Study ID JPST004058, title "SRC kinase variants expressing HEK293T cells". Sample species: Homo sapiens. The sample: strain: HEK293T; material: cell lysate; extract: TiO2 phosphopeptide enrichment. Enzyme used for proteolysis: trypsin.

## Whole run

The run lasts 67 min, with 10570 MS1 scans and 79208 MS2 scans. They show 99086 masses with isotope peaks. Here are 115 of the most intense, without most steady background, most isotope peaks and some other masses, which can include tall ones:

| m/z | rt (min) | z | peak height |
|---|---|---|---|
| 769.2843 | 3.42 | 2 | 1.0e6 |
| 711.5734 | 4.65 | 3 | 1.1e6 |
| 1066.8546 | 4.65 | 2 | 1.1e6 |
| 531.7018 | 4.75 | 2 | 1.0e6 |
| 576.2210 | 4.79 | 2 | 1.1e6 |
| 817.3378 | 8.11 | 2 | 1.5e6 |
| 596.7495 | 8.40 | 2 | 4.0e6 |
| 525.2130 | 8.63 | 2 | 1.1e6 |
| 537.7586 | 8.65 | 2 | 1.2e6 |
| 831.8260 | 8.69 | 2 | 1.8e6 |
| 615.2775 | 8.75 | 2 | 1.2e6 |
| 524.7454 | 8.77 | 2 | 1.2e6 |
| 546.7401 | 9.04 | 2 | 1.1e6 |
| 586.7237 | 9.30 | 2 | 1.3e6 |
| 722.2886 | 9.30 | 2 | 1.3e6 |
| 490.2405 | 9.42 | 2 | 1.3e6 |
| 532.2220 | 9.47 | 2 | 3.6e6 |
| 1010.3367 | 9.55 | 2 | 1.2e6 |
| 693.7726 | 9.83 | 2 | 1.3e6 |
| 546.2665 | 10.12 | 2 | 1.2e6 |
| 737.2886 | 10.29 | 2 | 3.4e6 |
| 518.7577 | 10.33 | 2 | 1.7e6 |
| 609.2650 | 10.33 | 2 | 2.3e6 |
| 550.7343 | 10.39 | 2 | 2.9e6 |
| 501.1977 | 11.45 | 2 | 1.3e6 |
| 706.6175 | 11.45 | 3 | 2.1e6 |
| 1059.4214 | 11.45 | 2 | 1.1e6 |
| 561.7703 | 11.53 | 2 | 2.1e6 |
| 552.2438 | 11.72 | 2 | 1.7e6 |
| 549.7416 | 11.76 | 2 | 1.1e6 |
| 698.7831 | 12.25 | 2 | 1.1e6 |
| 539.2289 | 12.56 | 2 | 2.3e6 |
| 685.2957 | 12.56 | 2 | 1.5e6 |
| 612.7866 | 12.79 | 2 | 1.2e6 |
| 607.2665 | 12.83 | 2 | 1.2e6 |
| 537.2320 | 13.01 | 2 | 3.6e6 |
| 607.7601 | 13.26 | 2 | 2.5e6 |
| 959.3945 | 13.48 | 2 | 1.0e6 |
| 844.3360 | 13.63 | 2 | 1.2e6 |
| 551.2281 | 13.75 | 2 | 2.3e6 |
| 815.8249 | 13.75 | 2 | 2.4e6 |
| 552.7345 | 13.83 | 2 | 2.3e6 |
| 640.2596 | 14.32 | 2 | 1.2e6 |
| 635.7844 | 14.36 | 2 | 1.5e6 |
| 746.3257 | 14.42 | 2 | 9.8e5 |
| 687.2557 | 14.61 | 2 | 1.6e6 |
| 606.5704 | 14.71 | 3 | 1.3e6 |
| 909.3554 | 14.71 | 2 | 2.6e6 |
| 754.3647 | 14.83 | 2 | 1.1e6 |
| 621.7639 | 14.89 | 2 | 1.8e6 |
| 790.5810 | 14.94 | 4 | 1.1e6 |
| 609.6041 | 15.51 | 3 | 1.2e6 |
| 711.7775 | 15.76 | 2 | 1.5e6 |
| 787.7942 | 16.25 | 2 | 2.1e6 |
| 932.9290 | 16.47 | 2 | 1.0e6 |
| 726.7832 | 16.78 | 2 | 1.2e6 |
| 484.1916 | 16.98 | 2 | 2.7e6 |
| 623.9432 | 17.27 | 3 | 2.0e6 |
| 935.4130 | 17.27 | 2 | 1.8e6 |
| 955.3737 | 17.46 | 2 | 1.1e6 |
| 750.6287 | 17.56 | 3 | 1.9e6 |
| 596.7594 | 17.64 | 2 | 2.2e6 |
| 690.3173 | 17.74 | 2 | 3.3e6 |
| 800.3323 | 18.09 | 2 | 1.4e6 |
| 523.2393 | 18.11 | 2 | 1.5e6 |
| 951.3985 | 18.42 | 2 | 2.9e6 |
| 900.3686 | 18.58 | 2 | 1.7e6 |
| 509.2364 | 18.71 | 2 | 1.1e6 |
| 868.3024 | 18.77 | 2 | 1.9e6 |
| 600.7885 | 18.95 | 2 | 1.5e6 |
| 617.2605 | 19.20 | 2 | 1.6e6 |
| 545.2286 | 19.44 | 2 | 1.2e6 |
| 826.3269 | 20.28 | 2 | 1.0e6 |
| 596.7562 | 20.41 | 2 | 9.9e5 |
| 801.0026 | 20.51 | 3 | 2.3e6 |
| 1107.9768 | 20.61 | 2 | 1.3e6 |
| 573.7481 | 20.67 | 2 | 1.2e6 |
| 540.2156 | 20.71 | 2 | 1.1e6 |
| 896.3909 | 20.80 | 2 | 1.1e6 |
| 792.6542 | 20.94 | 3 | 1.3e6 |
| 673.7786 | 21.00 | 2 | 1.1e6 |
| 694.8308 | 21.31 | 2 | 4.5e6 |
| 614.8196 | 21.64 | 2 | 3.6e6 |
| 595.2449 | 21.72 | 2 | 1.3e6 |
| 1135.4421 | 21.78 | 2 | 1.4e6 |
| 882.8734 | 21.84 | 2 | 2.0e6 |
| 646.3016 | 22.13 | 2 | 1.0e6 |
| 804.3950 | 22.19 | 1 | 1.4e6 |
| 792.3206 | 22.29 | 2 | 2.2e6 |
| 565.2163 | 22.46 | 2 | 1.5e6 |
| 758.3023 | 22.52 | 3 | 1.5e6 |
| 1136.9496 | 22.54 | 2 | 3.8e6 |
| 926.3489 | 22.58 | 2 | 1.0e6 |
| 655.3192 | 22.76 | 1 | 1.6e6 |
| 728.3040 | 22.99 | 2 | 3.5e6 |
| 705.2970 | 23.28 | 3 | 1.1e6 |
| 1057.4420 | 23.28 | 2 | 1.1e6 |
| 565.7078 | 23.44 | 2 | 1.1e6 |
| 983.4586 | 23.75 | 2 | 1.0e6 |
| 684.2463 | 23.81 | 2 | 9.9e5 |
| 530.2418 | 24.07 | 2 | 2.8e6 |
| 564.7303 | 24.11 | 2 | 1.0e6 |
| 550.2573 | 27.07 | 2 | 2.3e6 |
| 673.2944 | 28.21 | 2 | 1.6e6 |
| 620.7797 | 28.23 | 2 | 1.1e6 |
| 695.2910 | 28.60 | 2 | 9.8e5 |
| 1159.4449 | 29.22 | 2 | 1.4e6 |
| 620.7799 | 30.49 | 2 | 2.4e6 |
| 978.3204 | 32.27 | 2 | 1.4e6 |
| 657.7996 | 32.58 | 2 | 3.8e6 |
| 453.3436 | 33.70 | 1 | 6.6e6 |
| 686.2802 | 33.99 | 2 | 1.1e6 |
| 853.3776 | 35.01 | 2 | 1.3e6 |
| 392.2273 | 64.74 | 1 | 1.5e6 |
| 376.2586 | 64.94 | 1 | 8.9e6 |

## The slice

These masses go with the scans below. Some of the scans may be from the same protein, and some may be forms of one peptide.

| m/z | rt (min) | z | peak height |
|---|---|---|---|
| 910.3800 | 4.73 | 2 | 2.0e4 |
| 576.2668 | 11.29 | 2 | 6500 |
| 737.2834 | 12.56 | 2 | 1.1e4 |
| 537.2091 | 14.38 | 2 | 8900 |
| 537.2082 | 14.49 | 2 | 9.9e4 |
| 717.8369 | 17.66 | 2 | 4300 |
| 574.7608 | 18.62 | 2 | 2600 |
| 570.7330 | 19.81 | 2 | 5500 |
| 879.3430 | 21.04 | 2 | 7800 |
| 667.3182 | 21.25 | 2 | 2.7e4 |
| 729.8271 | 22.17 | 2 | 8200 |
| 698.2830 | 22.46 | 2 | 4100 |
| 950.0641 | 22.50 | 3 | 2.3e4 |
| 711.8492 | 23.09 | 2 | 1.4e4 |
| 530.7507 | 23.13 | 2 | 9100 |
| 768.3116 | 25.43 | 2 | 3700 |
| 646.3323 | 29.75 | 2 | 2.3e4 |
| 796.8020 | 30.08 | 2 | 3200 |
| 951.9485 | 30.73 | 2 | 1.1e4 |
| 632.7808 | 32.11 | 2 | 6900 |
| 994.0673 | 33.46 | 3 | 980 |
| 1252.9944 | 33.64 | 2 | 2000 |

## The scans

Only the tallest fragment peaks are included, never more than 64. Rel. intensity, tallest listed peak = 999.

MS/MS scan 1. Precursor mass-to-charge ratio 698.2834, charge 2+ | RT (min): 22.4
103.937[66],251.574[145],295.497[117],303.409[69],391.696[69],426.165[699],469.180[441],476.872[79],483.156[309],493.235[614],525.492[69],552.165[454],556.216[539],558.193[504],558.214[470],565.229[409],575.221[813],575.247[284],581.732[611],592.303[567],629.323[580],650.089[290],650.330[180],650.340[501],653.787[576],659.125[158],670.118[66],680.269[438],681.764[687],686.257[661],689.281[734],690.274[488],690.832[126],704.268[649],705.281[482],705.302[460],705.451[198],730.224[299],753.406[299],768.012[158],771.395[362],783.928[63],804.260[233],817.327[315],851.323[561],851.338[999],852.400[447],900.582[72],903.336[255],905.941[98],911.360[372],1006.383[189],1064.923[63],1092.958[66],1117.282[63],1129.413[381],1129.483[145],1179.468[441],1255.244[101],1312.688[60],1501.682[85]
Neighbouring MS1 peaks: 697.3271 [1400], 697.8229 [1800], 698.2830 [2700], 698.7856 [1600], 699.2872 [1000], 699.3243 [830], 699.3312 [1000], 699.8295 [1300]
Fragment annotation: y(5) at 493.235, y(6) at 592.303, parent-H2O++ at 689.281, b(6) at 804.260, b(7) at 903.336
Possible sequences:
- C[Carbamidomethyl]GTEY[Phospho]LVSSSGR [60%]

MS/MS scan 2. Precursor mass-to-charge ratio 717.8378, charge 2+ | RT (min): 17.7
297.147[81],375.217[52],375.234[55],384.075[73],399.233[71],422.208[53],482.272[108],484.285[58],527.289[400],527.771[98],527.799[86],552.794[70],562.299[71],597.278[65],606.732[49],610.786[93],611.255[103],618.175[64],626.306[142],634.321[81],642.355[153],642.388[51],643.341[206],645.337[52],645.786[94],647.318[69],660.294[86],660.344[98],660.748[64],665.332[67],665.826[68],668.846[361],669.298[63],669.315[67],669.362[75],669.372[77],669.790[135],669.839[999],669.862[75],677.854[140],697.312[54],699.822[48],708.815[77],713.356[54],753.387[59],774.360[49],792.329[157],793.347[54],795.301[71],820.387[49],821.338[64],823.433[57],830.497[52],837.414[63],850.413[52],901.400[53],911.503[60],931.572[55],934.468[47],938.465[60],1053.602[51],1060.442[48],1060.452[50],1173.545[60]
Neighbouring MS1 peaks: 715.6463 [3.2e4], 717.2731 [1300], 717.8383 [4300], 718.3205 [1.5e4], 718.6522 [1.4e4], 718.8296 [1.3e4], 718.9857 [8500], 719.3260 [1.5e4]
Fragment annotation: no ion series assigned
Possible sequences: no reliable match

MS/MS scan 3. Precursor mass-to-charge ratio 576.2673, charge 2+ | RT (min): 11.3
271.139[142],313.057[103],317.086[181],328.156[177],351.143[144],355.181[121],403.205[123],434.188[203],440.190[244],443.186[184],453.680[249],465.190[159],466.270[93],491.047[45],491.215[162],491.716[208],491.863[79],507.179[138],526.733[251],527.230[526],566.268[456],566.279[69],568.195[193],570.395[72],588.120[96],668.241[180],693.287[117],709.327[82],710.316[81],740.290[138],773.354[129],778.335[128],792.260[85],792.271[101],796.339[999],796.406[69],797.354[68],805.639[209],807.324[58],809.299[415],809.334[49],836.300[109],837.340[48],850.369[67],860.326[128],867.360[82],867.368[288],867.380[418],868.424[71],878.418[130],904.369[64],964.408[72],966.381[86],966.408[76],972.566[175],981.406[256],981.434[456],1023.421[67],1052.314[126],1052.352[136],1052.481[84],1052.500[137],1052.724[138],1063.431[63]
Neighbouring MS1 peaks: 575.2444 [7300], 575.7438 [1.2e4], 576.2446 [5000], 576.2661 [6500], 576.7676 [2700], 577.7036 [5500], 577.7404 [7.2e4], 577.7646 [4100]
Fragment annotation: y(6)++ at 434.188, y(3) at 466.270, y(7)++ at 491.215, y(8)++ at 526.733, b(6)-H2O at 668.241, y(5)-H2O at 778.335, y(5) at 796.339, y(6) at 867.380, y(7)-NH3 at 964.408, y(7) at 981.406
Possible sequences:
- VANASY[Phospho]YRK [75%]
- VANASYY[Phospho]RK [20%]
Too few site-determining ions to place the modification firmly.

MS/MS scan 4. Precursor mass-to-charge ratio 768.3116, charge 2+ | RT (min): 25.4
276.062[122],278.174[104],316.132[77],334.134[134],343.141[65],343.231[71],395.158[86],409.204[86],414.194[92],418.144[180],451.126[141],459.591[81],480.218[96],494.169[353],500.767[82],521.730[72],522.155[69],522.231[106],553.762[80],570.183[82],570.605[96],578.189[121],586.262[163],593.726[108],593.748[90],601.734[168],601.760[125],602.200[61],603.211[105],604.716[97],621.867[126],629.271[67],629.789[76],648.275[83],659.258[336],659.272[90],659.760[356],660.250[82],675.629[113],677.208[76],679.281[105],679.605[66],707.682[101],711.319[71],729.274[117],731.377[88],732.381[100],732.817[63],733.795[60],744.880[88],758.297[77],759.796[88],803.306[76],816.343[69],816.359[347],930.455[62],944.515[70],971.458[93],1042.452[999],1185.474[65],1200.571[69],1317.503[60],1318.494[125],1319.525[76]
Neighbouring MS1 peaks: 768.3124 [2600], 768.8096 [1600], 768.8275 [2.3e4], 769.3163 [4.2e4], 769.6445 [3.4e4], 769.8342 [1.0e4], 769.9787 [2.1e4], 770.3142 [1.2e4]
Fragment annotation: b(3)-H2O at 316.132, b(3) at 334.134, y(3) at 343.231, b(4) at 494.169, y(8)++ at 521.730, y(4) at 586.262, y(9)++ at 601.734, y(10)++ at 659.258, y(10)++ isotope at 659.760, parent-NH3++ at 759.796, b(7)-H2O at 803.306, y(6) at 816.359, y(8) at 1042.452, y(9)-NH3 at 1185.474, y(10) at 1317.503
Possible sequences:
- AFDC[Carbamidomethyl]PETEY[Phospho]PVK [99%]

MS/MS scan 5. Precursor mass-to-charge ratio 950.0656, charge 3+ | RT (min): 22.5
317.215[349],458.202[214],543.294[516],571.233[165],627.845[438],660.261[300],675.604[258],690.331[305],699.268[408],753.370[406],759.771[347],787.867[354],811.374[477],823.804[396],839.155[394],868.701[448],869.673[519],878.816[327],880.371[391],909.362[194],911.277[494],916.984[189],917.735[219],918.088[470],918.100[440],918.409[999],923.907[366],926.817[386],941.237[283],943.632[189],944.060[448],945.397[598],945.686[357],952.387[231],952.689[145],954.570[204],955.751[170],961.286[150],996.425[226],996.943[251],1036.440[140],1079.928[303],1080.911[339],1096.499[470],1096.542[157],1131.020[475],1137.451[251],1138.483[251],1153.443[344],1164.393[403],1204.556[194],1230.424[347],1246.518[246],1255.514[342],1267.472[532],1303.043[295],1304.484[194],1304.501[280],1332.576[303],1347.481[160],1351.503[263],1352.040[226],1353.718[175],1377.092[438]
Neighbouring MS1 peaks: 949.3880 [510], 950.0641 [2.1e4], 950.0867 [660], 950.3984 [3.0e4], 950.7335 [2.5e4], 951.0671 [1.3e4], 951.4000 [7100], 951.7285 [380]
Fragment annotation: y(3) at 317.215, b(4) at 543.294, y(6) at 690.331, y(22)+++ at 869.673, parent-H2O+++ at 944.060, b(17)++ at 996.425, b(18)++ at 1079.928, b(19)++ at 1137.451, y(20)++ at 1153.443, y(10) at 1230.424
Possible sequences:
- IKWDEQTSNTKGDDDEES[Phospho]DEEAVK [85%]

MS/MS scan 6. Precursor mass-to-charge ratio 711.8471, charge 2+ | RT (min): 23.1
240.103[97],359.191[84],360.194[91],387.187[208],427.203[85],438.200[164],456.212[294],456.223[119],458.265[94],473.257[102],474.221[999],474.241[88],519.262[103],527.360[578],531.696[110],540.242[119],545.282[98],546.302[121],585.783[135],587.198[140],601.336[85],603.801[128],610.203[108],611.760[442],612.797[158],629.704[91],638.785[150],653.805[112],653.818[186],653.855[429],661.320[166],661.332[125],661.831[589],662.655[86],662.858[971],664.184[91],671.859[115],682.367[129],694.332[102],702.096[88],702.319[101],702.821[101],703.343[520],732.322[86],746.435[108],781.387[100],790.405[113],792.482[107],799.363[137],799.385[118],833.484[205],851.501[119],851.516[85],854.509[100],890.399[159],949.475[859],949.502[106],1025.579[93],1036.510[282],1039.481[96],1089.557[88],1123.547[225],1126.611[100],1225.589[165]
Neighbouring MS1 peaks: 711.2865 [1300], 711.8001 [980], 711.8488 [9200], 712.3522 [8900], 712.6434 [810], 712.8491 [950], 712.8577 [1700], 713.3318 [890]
Fragment annotation: a(4) at 359.191, b(4) at 387.187, b(5)-H2O at 456.212, b(5) at 474.221, y(5) at 527.360, y(12)-H2O++ at 603.801, y(12)++ at 612.797, y(13)++ at 661.320, parent-H3PO4++ at 662.858, parent-NH3++ at 703.343, y(7) at 781.387, y(9)-H3PO4 at 851.501, y(9) at 949.475, y(11)-H3PO4 at 1025.579, y(10) at 1036.510, y(11) at 1123.547, y(12)-H3PO4 at 1126.611
Possible sequences:
- TPTSSPASS[Phospho]PLVAK [70%]
- TPTSSPAS[Phospho]SPLVAK [25%]
Too few site-determining ions to place the modification firmly.

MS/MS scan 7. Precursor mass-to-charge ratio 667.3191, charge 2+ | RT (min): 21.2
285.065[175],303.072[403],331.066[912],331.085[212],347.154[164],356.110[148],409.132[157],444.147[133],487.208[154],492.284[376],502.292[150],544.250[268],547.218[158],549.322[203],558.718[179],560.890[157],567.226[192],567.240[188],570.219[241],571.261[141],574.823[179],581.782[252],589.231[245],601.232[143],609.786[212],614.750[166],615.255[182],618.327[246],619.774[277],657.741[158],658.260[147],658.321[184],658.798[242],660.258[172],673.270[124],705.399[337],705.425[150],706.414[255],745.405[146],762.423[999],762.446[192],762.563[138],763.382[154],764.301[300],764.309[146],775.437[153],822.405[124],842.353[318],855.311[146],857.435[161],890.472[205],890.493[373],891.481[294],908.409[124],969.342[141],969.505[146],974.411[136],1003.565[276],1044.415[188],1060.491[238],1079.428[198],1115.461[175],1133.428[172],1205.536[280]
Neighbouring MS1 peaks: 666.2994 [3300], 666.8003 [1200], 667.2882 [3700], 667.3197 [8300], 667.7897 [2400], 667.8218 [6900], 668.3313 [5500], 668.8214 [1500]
Fragment annotation: a(2) at 303.072, b(2) at 331.066, b(3) at 444.147, y(4) at 492.284, y(9)++ at 502.292, parent-H3PO4++ at 618.327, parent-H2O++ at 658.321, parent-NH3++ at 658.798, y(6) at 705.399, y(7)-NH3 at 745.405, y(7) at 762.423, b(7) at 842.353, y(8) at 890.493, y(9) at 1003.565
Possible sequences:
- SY[Phospho]IQGGRPFTK [98%]

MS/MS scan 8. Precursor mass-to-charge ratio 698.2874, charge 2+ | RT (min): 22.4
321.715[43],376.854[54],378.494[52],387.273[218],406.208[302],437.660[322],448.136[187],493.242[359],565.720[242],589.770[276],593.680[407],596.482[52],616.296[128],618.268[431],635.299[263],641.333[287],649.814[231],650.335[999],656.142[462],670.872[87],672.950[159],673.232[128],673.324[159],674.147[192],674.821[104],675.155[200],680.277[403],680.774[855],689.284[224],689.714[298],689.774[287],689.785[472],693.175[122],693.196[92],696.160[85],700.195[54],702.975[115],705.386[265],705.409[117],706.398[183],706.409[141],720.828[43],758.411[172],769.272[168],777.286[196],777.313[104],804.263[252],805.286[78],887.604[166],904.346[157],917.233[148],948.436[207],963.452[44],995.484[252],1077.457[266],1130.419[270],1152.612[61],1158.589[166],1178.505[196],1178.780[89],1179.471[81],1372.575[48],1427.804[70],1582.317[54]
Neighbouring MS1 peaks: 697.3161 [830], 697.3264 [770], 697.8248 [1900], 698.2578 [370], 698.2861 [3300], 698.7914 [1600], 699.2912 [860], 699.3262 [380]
Fragment annotation: y(4) at 406.208, y(5) at 493.242, y(11)++ at 618.268, parent-H2O++ at 689.284, parent-NH3++ at 689.774, y(7) at 705.386, b(6) at 804.263, y(8) at 948.436, y(9) at 1077.457, y(10) at 1178.505
Possible sequences:
- C[Carbamidomethyl]GTEY[Phospho]LVSSSGR [98%]

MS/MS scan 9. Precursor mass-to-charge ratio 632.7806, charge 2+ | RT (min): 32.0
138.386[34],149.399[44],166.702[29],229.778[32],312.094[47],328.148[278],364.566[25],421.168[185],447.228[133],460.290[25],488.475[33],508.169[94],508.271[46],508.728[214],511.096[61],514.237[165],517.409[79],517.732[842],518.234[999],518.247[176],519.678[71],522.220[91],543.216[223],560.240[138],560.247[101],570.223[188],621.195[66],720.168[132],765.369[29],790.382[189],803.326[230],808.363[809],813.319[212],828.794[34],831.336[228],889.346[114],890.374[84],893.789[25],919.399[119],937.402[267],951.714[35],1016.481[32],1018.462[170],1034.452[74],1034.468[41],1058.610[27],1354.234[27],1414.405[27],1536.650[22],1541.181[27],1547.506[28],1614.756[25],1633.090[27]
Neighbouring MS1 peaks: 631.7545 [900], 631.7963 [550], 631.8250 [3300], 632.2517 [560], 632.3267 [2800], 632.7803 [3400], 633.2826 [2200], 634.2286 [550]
Fragment annotation: b(3) at 328.148, y(8)-H2O++ at 508.728, y(8)++ at 517.732, y(8)++ isotope at 518.234, y(4)-NH3 at 543.216, y(4) at 560.247, int ETFY[Phospho] at 621.195, y(6) at 808.363, y(7)-H2O at 919.399, y(7) at 937.402, y(8) at 1034.452
Possible sequences:
- ETPETFY[Phospho]IGK [90%]

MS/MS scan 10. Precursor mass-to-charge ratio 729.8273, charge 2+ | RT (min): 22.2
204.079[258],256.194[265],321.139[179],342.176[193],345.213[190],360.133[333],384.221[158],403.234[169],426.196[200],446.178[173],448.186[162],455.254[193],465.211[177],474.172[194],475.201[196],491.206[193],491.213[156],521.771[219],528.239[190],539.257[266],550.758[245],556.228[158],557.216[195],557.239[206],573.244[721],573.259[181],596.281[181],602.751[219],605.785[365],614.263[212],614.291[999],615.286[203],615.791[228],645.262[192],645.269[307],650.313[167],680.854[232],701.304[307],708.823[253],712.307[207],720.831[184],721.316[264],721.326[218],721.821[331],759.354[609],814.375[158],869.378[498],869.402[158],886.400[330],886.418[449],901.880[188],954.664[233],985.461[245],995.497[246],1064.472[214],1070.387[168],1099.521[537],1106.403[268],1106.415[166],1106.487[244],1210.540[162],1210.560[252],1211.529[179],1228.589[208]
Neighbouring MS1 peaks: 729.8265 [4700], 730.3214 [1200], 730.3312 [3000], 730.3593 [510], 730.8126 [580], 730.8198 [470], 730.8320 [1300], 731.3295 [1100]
Fragment annotation: a(2) at 204.079, int QNV at 342.176, y(3) at 345.213, b(3) at 360.133, y(4)-H2O at 384.221, a(4) at 446.178, b(4) at 474.172, b(5)-NH3 at 556.228, b(5) at 573.244, y(10)-NH3++ at 605.785, y(10)++ at 614.291, y(5) at 645.262, b(6) at 701.304, parent-H2O++ at 720.831, parent-NH3++ at 721.316, parent-H2O++ isotope at 721.326, parent-NH3++ isotope at 721.821, b(7) at 814.375, y(7)-NH3 at 869.378, y(7) at 886.400, y(8) at 985.461, y(9) at 1099.521, y(10)-NH3 at 1210.560
Possible sequences:
- C[Carbamidomethyl]AQNVQLY[Phospho]GTPK [98%]

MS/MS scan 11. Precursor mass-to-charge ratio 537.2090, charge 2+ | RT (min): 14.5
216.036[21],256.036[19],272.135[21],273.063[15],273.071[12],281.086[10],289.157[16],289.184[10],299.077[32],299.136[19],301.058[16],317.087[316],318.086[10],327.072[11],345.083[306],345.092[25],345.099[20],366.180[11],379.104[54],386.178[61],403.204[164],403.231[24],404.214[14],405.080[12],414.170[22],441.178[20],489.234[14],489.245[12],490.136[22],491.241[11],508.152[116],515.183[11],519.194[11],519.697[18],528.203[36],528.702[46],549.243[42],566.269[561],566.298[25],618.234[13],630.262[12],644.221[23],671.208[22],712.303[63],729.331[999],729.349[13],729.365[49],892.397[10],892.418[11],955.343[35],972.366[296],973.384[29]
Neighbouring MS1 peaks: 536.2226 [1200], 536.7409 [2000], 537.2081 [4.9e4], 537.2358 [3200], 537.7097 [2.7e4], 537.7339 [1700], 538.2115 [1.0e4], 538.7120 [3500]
Fragment annotation: y(2)-NH3 at 272.135, y(2) at 289.157, a(2) at 317.087, b(2)-H2O at 327.072, b(2) at 345.083, y(3)-NH3 at 386.178, y(3) at 403.204, int YYN at 441.178, b(3)-H2O at 490.136, b(3) at 508.152, parent-H2O++ at 528.203, parent-NH3++ at 528.702, y(4)-NH3 at 549.243, y(4) at 566.269, b(4) at 671.208, y(5)-NH3 at 712.303, y(5) at 729.331, y(6)-NH3 at 955.343, y(6) at 972.366
Possible sequences:
- TY[Phospho]YYNNR [99%]

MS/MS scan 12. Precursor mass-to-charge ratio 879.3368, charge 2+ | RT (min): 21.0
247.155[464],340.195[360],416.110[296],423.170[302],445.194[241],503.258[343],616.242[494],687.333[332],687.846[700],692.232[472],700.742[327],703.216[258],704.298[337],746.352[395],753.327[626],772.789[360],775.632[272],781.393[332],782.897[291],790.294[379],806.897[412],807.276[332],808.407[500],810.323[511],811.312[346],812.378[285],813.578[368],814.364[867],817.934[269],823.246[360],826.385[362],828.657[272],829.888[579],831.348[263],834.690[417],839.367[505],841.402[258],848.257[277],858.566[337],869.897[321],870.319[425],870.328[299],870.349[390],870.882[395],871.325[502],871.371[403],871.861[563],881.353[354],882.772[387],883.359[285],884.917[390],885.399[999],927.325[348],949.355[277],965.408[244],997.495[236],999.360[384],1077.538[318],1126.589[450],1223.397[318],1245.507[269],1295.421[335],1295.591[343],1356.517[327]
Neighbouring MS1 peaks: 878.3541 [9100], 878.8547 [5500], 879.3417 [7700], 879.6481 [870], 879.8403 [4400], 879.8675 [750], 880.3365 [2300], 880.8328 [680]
Fragment annotation: y(6) at 810.323, parent-H2O++ at 870.328, y(7) at 881.353, b(10) at 1223.397
Possible sequences:
- KTES[Phospho]GMYAC[Carbamidomethyl]DLC[Carbamidomethyl]DK [35%]
- KTESGMY[Phospho]AC[Carbamidomethyl]DLC[Carbamidomethyl]DK [10%]
- KT[Phospho]ESGMYAC[Carbamidomethyl]DLC[Carbamidomethyl]DK [10%]
Too few site-determining ions to place the modification firmly.

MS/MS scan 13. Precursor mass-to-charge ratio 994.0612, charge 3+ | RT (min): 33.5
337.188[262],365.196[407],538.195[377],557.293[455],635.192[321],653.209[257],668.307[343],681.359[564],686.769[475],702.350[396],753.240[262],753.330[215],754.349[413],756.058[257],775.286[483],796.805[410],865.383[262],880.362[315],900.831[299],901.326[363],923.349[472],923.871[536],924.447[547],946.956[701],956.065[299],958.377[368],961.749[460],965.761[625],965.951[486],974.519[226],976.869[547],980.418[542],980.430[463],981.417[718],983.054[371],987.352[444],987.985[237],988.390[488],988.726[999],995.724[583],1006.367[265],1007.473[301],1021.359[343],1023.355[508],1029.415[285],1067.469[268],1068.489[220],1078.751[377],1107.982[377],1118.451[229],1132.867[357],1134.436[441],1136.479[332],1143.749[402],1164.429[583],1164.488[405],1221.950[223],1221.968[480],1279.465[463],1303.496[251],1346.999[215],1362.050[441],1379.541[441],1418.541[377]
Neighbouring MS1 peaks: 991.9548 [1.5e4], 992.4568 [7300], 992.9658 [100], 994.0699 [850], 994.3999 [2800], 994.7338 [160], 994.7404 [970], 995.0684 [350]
Fragment annotation: y(6) at 702.350, y(13)++ at 753.330, y(15)++ at 880.362, b(17)++ at 900.831, b(17)++ isotope at 901.326, y(16)++ at 923.871, y(8) at 980.418, parent-NH3+++ at 988.390, parent-NH3+++ isotope at 988.726, b(10) at 1021.359, y(9) at 1067.469, y(20)++ at 1107.982, b(11) at 1134.436
Possible sequences:
- S[Phospho]HSESASPSALSSS[Phospho]PNNLSPT[Phospho]GWSQPK [15%]
- S[Phospho]HSESASPSALSS[Phospho]SPNNLS[Phospho]PTGWSQPK [15%]
- S[Phospho]HSESASPSALSS[Phospho]SPNNLSPTGWS[Phospho]QPK [5%]
Too few site-determining ions to place the modification firmly.

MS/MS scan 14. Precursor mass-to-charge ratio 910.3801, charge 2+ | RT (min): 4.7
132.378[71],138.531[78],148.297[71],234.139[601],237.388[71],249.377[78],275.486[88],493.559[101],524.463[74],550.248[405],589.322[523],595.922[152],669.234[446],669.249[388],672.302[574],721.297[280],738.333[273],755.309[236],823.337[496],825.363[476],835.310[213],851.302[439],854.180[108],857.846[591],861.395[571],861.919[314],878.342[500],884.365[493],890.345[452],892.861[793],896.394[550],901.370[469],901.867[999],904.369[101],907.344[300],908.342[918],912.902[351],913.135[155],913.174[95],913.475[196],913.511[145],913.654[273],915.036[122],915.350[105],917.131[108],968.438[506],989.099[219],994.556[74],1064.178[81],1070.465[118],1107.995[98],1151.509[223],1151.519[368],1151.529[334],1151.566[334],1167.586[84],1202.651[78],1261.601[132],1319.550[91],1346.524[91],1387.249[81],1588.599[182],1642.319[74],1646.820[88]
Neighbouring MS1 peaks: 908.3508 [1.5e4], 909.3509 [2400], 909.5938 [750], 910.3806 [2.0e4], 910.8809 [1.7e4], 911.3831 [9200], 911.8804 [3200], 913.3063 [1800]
Fragment annotation: y(5) at 550.248, b(6) at 669.234, y(7)-NH3 at 721.297, y(7) at 738.333, y(16)++ at 823.337, y(8) at 825.363, b(8)-H2O at 835.310, y(17)-H2O++ at 857.846, parent-H3PO4++ at 861.395, y(9) at 896.394, parent-H2O++ at 901.370, parent-NH3++ at 901.867, b(9)-NH3 at 907.344, y(12) at 1151.519
Possible sequences:
- SSGRNS[Phospho]PSAASTSSNDSK [55%]
- S[Phospho]SGRNSPSAASTSSNDSK [20%]
- SS[Phospho]GRNSPSAASTSSNDSK [10%]
Too few site-determining ions to place the modification firmly.

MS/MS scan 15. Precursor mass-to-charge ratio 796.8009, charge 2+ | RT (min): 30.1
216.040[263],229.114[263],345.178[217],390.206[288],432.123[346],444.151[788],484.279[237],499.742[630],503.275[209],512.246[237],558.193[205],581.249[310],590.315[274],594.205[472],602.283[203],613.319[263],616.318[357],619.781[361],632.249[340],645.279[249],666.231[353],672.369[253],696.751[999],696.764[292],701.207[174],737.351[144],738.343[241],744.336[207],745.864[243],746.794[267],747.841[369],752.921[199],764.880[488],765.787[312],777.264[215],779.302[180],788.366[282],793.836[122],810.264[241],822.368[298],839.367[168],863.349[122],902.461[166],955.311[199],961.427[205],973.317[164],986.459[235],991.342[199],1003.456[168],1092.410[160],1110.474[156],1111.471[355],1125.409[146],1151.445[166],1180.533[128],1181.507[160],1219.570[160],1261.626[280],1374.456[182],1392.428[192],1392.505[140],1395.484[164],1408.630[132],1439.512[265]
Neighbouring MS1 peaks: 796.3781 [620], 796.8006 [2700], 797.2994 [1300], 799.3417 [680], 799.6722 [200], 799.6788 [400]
Fragment annotation: no ion series assigned
Possible sequences: not identified

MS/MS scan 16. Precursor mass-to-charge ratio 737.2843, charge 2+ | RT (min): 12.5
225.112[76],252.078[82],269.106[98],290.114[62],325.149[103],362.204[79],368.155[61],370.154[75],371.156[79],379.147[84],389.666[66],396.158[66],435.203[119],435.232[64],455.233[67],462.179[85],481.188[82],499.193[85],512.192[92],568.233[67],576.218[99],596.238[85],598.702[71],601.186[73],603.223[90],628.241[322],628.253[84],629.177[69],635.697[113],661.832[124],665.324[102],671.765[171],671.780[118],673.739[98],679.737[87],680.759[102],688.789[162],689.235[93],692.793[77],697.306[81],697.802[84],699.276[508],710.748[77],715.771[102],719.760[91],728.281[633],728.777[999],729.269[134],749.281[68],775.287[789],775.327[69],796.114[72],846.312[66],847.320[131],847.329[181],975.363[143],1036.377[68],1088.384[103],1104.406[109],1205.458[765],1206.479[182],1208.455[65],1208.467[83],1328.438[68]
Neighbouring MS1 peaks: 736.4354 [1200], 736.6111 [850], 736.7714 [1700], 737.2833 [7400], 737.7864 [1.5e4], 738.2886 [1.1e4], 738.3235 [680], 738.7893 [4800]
Fragment annotation: b(2) at 269.106, y(2)-NH3 at 290.114, int HTE at 368.155, b(3) at 370.154, b(7)-H2O++ at 389.666, y(3) at 435.203, b(4)-H2O at 481.188, b(4) at 499.193, y(9)++ at 603.223, b(5) at 628.241, int PY[Phospho]QC[Carbamidomethyl] at 629.177, y(10)++ at 671.765, b(6) at 699.276, parent-H2O++ at 728.281, parent-NH3++ at 728.777, y(5) at 775.287, y(6) at 846.312, y(7) at 975.363, y(8) at 1104.406, y(9) at 1205.458
Possible sequences:
- MHTEEAPY[Phospho]QC[Carbamidomethyl]K [99%]

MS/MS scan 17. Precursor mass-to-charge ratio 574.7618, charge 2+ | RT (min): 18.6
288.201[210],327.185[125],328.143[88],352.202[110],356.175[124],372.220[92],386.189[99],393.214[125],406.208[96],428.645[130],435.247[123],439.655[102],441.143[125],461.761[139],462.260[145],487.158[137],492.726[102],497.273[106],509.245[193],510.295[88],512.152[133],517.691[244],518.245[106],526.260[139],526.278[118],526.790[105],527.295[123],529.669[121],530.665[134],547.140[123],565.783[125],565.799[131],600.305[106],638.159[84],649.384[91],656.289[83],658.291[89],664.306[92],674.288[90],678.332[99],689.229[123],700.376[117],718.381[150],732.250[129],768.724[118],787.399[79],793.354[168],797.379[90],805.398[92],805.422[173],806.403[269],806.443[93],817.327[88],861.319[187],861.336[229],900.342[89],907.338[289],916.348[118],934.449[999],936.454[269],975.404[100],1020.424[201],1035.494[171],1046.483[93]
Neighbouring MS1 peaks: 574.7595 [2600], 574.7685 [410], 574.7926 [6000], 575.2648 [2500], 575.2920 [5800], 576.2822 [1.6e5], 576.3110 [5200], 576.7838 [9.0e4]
Fragment annotation: y(2) at 288.201, y(5) at 664.306, b(6) at 861.319, y(6) at 907.338, y(7) at 1020.424
Possible sequences:
- KIY[Phospho]C[Carbamidomethyl]TDLR [90%]

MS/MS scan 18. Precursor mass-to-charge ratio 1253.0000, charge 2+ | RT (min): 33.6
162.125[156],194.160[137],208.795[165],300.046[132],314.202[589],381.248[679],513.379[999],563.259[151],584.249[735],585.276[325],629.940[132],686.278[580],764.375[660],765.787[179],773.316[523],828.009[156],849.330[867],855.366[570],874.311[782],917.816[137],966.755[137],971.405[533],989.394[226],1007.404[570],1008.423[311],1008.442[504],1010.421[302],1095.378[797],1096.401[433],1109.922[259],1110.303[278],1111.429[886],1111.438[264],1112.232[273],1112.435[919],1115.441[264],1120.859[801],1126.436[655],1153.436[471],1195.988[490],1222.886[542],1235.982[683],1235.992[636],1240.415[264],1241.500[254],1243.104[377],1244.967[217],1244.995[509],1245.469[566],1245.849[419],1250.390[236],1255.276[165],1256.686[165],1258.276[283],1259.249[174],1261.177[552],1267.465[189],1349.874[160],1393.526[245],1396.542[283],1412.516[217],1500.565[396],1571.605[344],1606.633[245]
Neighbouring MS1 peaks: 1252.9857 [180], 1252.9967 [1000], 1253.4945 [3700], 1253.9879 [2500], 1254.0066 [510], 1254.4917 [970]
Fragment annotation: b(3) at 314.202, y(4) at 584.249, b(5) at 686.278, b(6) at 849.330, b(8)-H2O at 989.394, b(8) at 1007.404, y(18)++ at 1096.401, y(9) at 1111.438, y(12)-H2O at 1393.526, b(14) at 1606.633
Possible sequences:
- TVIEY[Phospho]YSASNGEPDEDAYDMR [85%]
- TVIEYY[Phospho]SASNGEPDEDAYDMR [5%]
Too few site-determining ions to place the modification firmly.

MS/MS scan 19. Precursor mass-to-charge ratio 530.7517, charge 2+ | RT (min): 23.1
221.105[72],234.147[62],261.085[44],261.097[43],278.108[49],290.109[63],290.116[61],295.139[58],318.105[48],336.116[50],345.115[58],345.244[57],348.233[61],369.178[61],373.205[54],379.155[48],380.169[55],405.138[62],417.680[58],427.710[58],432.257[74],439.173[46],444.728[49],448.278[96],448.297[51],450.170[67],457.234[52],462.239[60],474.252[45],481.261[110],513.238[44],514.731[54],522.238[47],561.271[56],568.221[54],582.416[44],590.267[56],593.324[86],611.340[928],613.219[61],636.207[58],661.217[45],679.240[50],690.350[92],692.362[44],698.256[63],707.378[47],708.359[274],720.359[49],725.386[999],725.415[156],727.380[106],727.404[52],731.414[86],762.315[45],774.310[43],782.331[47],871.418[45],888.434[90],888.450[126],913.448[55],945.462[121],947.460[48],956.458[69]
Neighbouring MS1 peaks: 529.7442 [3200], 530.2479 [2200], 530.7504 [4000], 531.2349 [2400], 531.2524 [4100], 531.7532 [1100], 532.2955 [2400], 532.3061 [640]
Fragment annotation: y(2) at 234.147, b(3)-H2O at 318.105, b(3) at 336.116, y(7)++ at 444.728, y(4) at 448.278, b(4) at 450.170, parent-NH3++ at 522.238, y(5)-H2O at 593.324, y(5) at 611.340, b(5) at 613.219, y(6)-H2O at 707.378, y(6)-NH3 at 708.359, y(6) at 725.386, y(7)-NH3 at 871.418, y(7) at 888.450, y(8) at 945.462
Possible sequences:
- DGYNYTLSK [99%]

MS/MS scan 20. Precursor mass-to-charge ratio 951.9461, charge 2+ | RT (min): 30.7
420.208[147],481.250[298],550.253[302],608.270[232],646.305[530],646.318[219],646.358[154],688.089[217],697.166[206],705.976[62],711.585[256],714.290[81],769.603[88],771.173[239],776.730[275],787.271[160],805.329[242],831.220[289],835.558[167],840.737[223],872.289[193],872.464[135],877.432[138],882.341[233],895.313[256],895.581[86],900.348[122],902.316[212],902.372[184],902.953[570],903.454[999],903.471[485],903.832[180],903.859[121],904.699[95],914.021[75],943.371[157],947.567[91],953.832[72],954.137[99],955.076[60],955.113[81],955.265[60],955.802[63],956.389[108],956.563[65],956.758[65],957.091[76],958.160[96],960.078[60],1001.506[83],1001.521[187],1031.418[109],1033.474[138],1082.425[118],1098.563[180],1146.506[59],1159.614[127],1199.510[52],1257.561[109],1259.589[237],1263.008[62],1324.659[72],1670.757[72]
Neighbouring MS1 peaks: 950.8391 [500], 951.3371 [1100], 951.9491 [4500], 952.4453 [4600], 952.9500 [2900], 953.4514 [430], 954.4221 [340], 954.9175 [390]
Fragment annotation: y(4) at 420.208, b(5)-H3PO4 at 481.250, y(6) at 646.305, b(7) at 805.329, y(8) at 872.464, b(8) at 902.372, parent-H3PO4++ at 902.953, parent-H3PO4++ isotope at 903.454, y(9) at 1001.521, b(9) at 1031.418, y(10) at 1098.563, b(11)-H3PO4 at 1159.614, y(12) at 1324.659
Possible sequences:
- SRPAS[Phospho]PEPELLPEADSK [55%]
- S[Phospho]RPASPEPELLPEADSK [30%]
Too few site-determining ions to place the modification firmly.

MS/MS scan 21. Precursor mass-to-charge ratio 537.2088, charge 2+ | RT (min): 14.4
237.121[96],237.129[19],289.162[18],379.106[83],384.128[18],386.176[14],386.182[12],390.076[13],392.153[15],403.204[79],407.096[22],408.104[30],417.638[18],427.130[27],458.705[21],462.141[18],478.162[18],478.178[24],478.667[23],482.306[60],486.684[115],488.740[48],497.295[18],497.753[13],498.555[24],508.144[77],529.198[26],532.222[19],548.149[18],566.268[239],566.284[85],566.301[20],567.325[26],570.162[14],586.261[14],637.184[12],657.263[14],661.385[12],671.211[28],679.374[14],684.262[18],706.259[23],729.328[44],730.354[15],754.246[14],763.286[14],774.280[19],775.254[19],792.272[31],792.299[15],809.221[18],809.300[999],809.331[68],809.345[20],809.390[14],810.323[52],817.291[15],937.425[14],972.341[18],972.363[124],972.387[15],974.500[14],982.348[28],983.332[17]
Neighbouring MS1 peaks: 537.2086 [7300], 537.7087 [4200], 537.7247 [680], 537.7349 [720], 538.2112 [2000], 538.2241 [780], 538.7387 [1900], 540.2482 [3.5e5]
The same precursor as scan 11 and at about the same time. A modification may sit on another residue here, which would move the fragments between the two sites. Shared peaks include that scan's b(3), b(4), y(2), y(3), y(4) and y(6).
Fragment annotation: a(2) at 237.121, y(2) at 289.162, y(3)-NH3 at 386.176, int YNN at 392.153, y(3) at 403.204, y(6)++ at 486.684, b(3) at 508.144, y(4) at 566.268, int YY[Phospho]Y at 570.162, b(4) at 671.211, y(5)-NH3 at 792.272, y(5) at 809.300, y(6) at 972.363
Possible sequences:
- TYY[Phospho]YNNR [99%]

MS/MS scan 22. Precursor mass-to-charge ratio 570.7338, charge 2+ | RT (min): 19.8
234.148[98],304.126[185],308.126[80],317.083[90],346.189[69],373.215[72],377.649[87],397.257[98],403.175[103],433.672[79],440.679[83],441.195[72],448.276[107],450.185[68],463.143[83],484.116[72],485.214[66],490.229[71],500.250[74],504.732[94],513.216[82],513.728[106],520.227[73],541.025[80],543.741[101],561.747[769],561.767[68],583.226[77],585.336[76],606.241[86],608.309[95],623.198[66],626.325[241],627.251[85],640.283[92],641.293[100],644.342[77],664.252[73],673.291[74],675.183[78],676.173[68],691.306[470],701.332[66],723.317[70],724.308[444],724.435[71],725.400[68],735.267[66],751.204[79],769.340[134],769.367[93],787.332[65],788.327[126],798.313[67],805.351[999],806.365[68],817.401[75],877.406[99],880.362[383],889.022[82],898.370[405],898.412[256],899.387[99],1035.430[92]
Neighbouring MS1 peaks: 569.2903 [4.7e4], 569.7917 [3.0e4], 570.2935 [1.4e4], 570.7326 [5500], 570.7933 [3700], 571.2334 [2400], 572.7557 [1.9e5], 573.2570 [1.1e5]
Relative to scan 19, this peptide measures about 79.96 Da heavier. Shared peaks include that scan's y(2) and y(4). Shifted by that mass: that scan's y(5) to 691.306, y(6) to 805.351.
Fragment annotation: y(2) at 234.148, a(3) at 308.126, y(6)++ at 403.175, y(4) at 448.276, y(8)++ at 513.216, y(5)-H2O at 673.291, b(5)-H2O at 675.183, b(5)-NH3 at 676.173, y(5) at 691.306, y(6)-H2O at 787.332, y(6)-NH3 at 788.327, y(6) at 805.351
Possible sequences:
- DGYNY[Phospho]TLSK [99%]

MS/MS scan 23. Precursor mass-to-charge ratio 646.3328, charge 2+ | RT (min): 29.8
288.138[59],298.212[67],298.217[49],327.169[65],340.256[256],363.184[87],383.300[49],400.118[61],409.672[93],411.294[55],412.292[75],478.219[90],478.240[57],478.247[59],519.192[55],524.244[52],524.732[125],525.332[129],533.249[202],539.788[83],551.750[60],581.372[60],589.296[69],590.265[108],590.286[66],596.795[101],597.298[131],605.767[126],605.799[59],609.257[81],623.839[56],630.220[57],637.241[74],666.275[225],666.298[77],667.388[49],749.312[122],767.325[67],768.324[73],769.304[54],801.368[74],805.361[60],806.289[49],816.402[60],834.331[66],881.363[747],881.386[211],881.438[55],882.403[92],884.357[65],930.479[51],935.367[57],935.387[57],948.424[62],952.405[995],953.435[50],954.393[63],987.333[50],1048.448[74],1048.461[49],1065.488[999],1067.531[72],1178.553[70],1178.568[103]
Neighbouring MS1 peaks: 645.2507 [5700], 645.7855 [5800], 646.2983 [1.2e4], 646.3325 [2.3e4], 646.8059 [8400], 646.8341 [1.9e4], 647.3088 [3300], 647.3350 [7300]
Fragment annotation: int LIA at 298.212, b(3) at 340.256, y(3) at 363.184, a(4) at 383.300, b(4) at 411.294, y(4) at 478.219, y(10)-H2O++ at 524.244, y(10)-NH3++ at 524.732, b(5) at 525.332, y(10)++ at 533.249, y(5) at 609.257, y(6) at 666.275, y(7)-H2O at 749.312, y(7) at 767.325, y(8) at 881.363, y(9)-NH3 at 935.387, y(9) at 952.405, y(10)-NH3 at 1048.461, y(10) at 1065.488, y(11) at 1178.568
Possible sequences:
- ILIANTGMDTDK [99%]

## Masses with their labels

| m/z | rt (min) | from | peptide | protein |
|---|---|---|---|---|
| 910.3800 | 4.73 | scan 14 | SSGRNS[Phospho]PSAASTSSNDSK (site uncertain) | RERE |
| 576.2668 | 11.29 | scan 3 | VANASY[Phospho]YRK (site uncertain) | U2SURP |
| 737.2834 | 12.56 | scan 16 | MHTEEAPY[Phospho]QC[Carbamidomethyl]K | ZSCAN21 |
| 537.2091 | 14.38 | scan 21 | TYY[Phospho]YNNR | TCERG1 |
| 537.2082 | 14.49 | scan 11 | TY[Phospho]YYNNR | TCERG1 |
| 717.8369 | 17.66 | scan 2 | unassigned | - |
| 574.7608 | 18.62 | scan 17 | KIY[Phospho]C[Carbamidomethyl]TDLR | WDR48 |
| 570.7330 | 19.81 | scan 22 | DGYNY[Phospho]TLSK | S100A11 |
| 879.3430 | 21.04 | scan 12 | KTES[Phospho]GMYAC[Carbamidomethyl]DLC[Carbamidomethyl]DK (only a guess) | ZEB2, if the peptide is right |
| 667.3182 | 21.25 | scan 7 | SY[Phospho]IQGGRPFTK | WIZ |
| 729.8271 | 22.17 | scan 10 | C[Carbamidomethyl]AQNVQLY[Phospho]GTPK | FAM76A |
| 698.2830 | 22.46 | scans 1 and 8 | C[Carbamidomethyl]GTEY[Phospho]LVSSSGR | REXO1 (or a close relative) |
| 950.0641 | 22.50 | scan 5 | IKWDEQTSNTKGDDDEES[Phospho]DEEAVK | PRPF3 |
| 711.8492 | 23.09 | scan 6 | TPTSSPASS[Phospho]PLVAK (site uncertain) | RRP1B |
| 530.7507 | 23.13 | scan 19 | DGYNYTLSK | S100A11 |
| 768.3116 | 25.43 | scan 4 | AFDC[Carbamidomethyl]PETEY[Phospho]PVK | NRDC |
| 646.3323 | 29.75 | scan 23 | ILIANTGMDTDK | CCT2 |
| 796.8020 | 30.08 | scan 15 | unassigned | - |
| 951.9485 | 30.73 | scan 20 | SRPAS[Phospho]PEPELLPEADSK (site uncertain) | KIF1A |
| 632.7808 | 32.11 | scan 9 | ETPETFY[Phospho]IGK | SUPT6H |
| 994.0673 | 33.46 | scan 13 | S[Phospho]HSESASPSALSSS[Phospho]PNNLSPT[Phospho]GWSQPK (only a guess) | RAF1, if the peptide is right |
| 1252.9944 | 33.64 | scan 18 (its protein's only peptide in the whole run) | TVIEY[Phospho]YSASNGEPDEDAYDMR (site uncertain) | NAA20 (rests on one peptide) |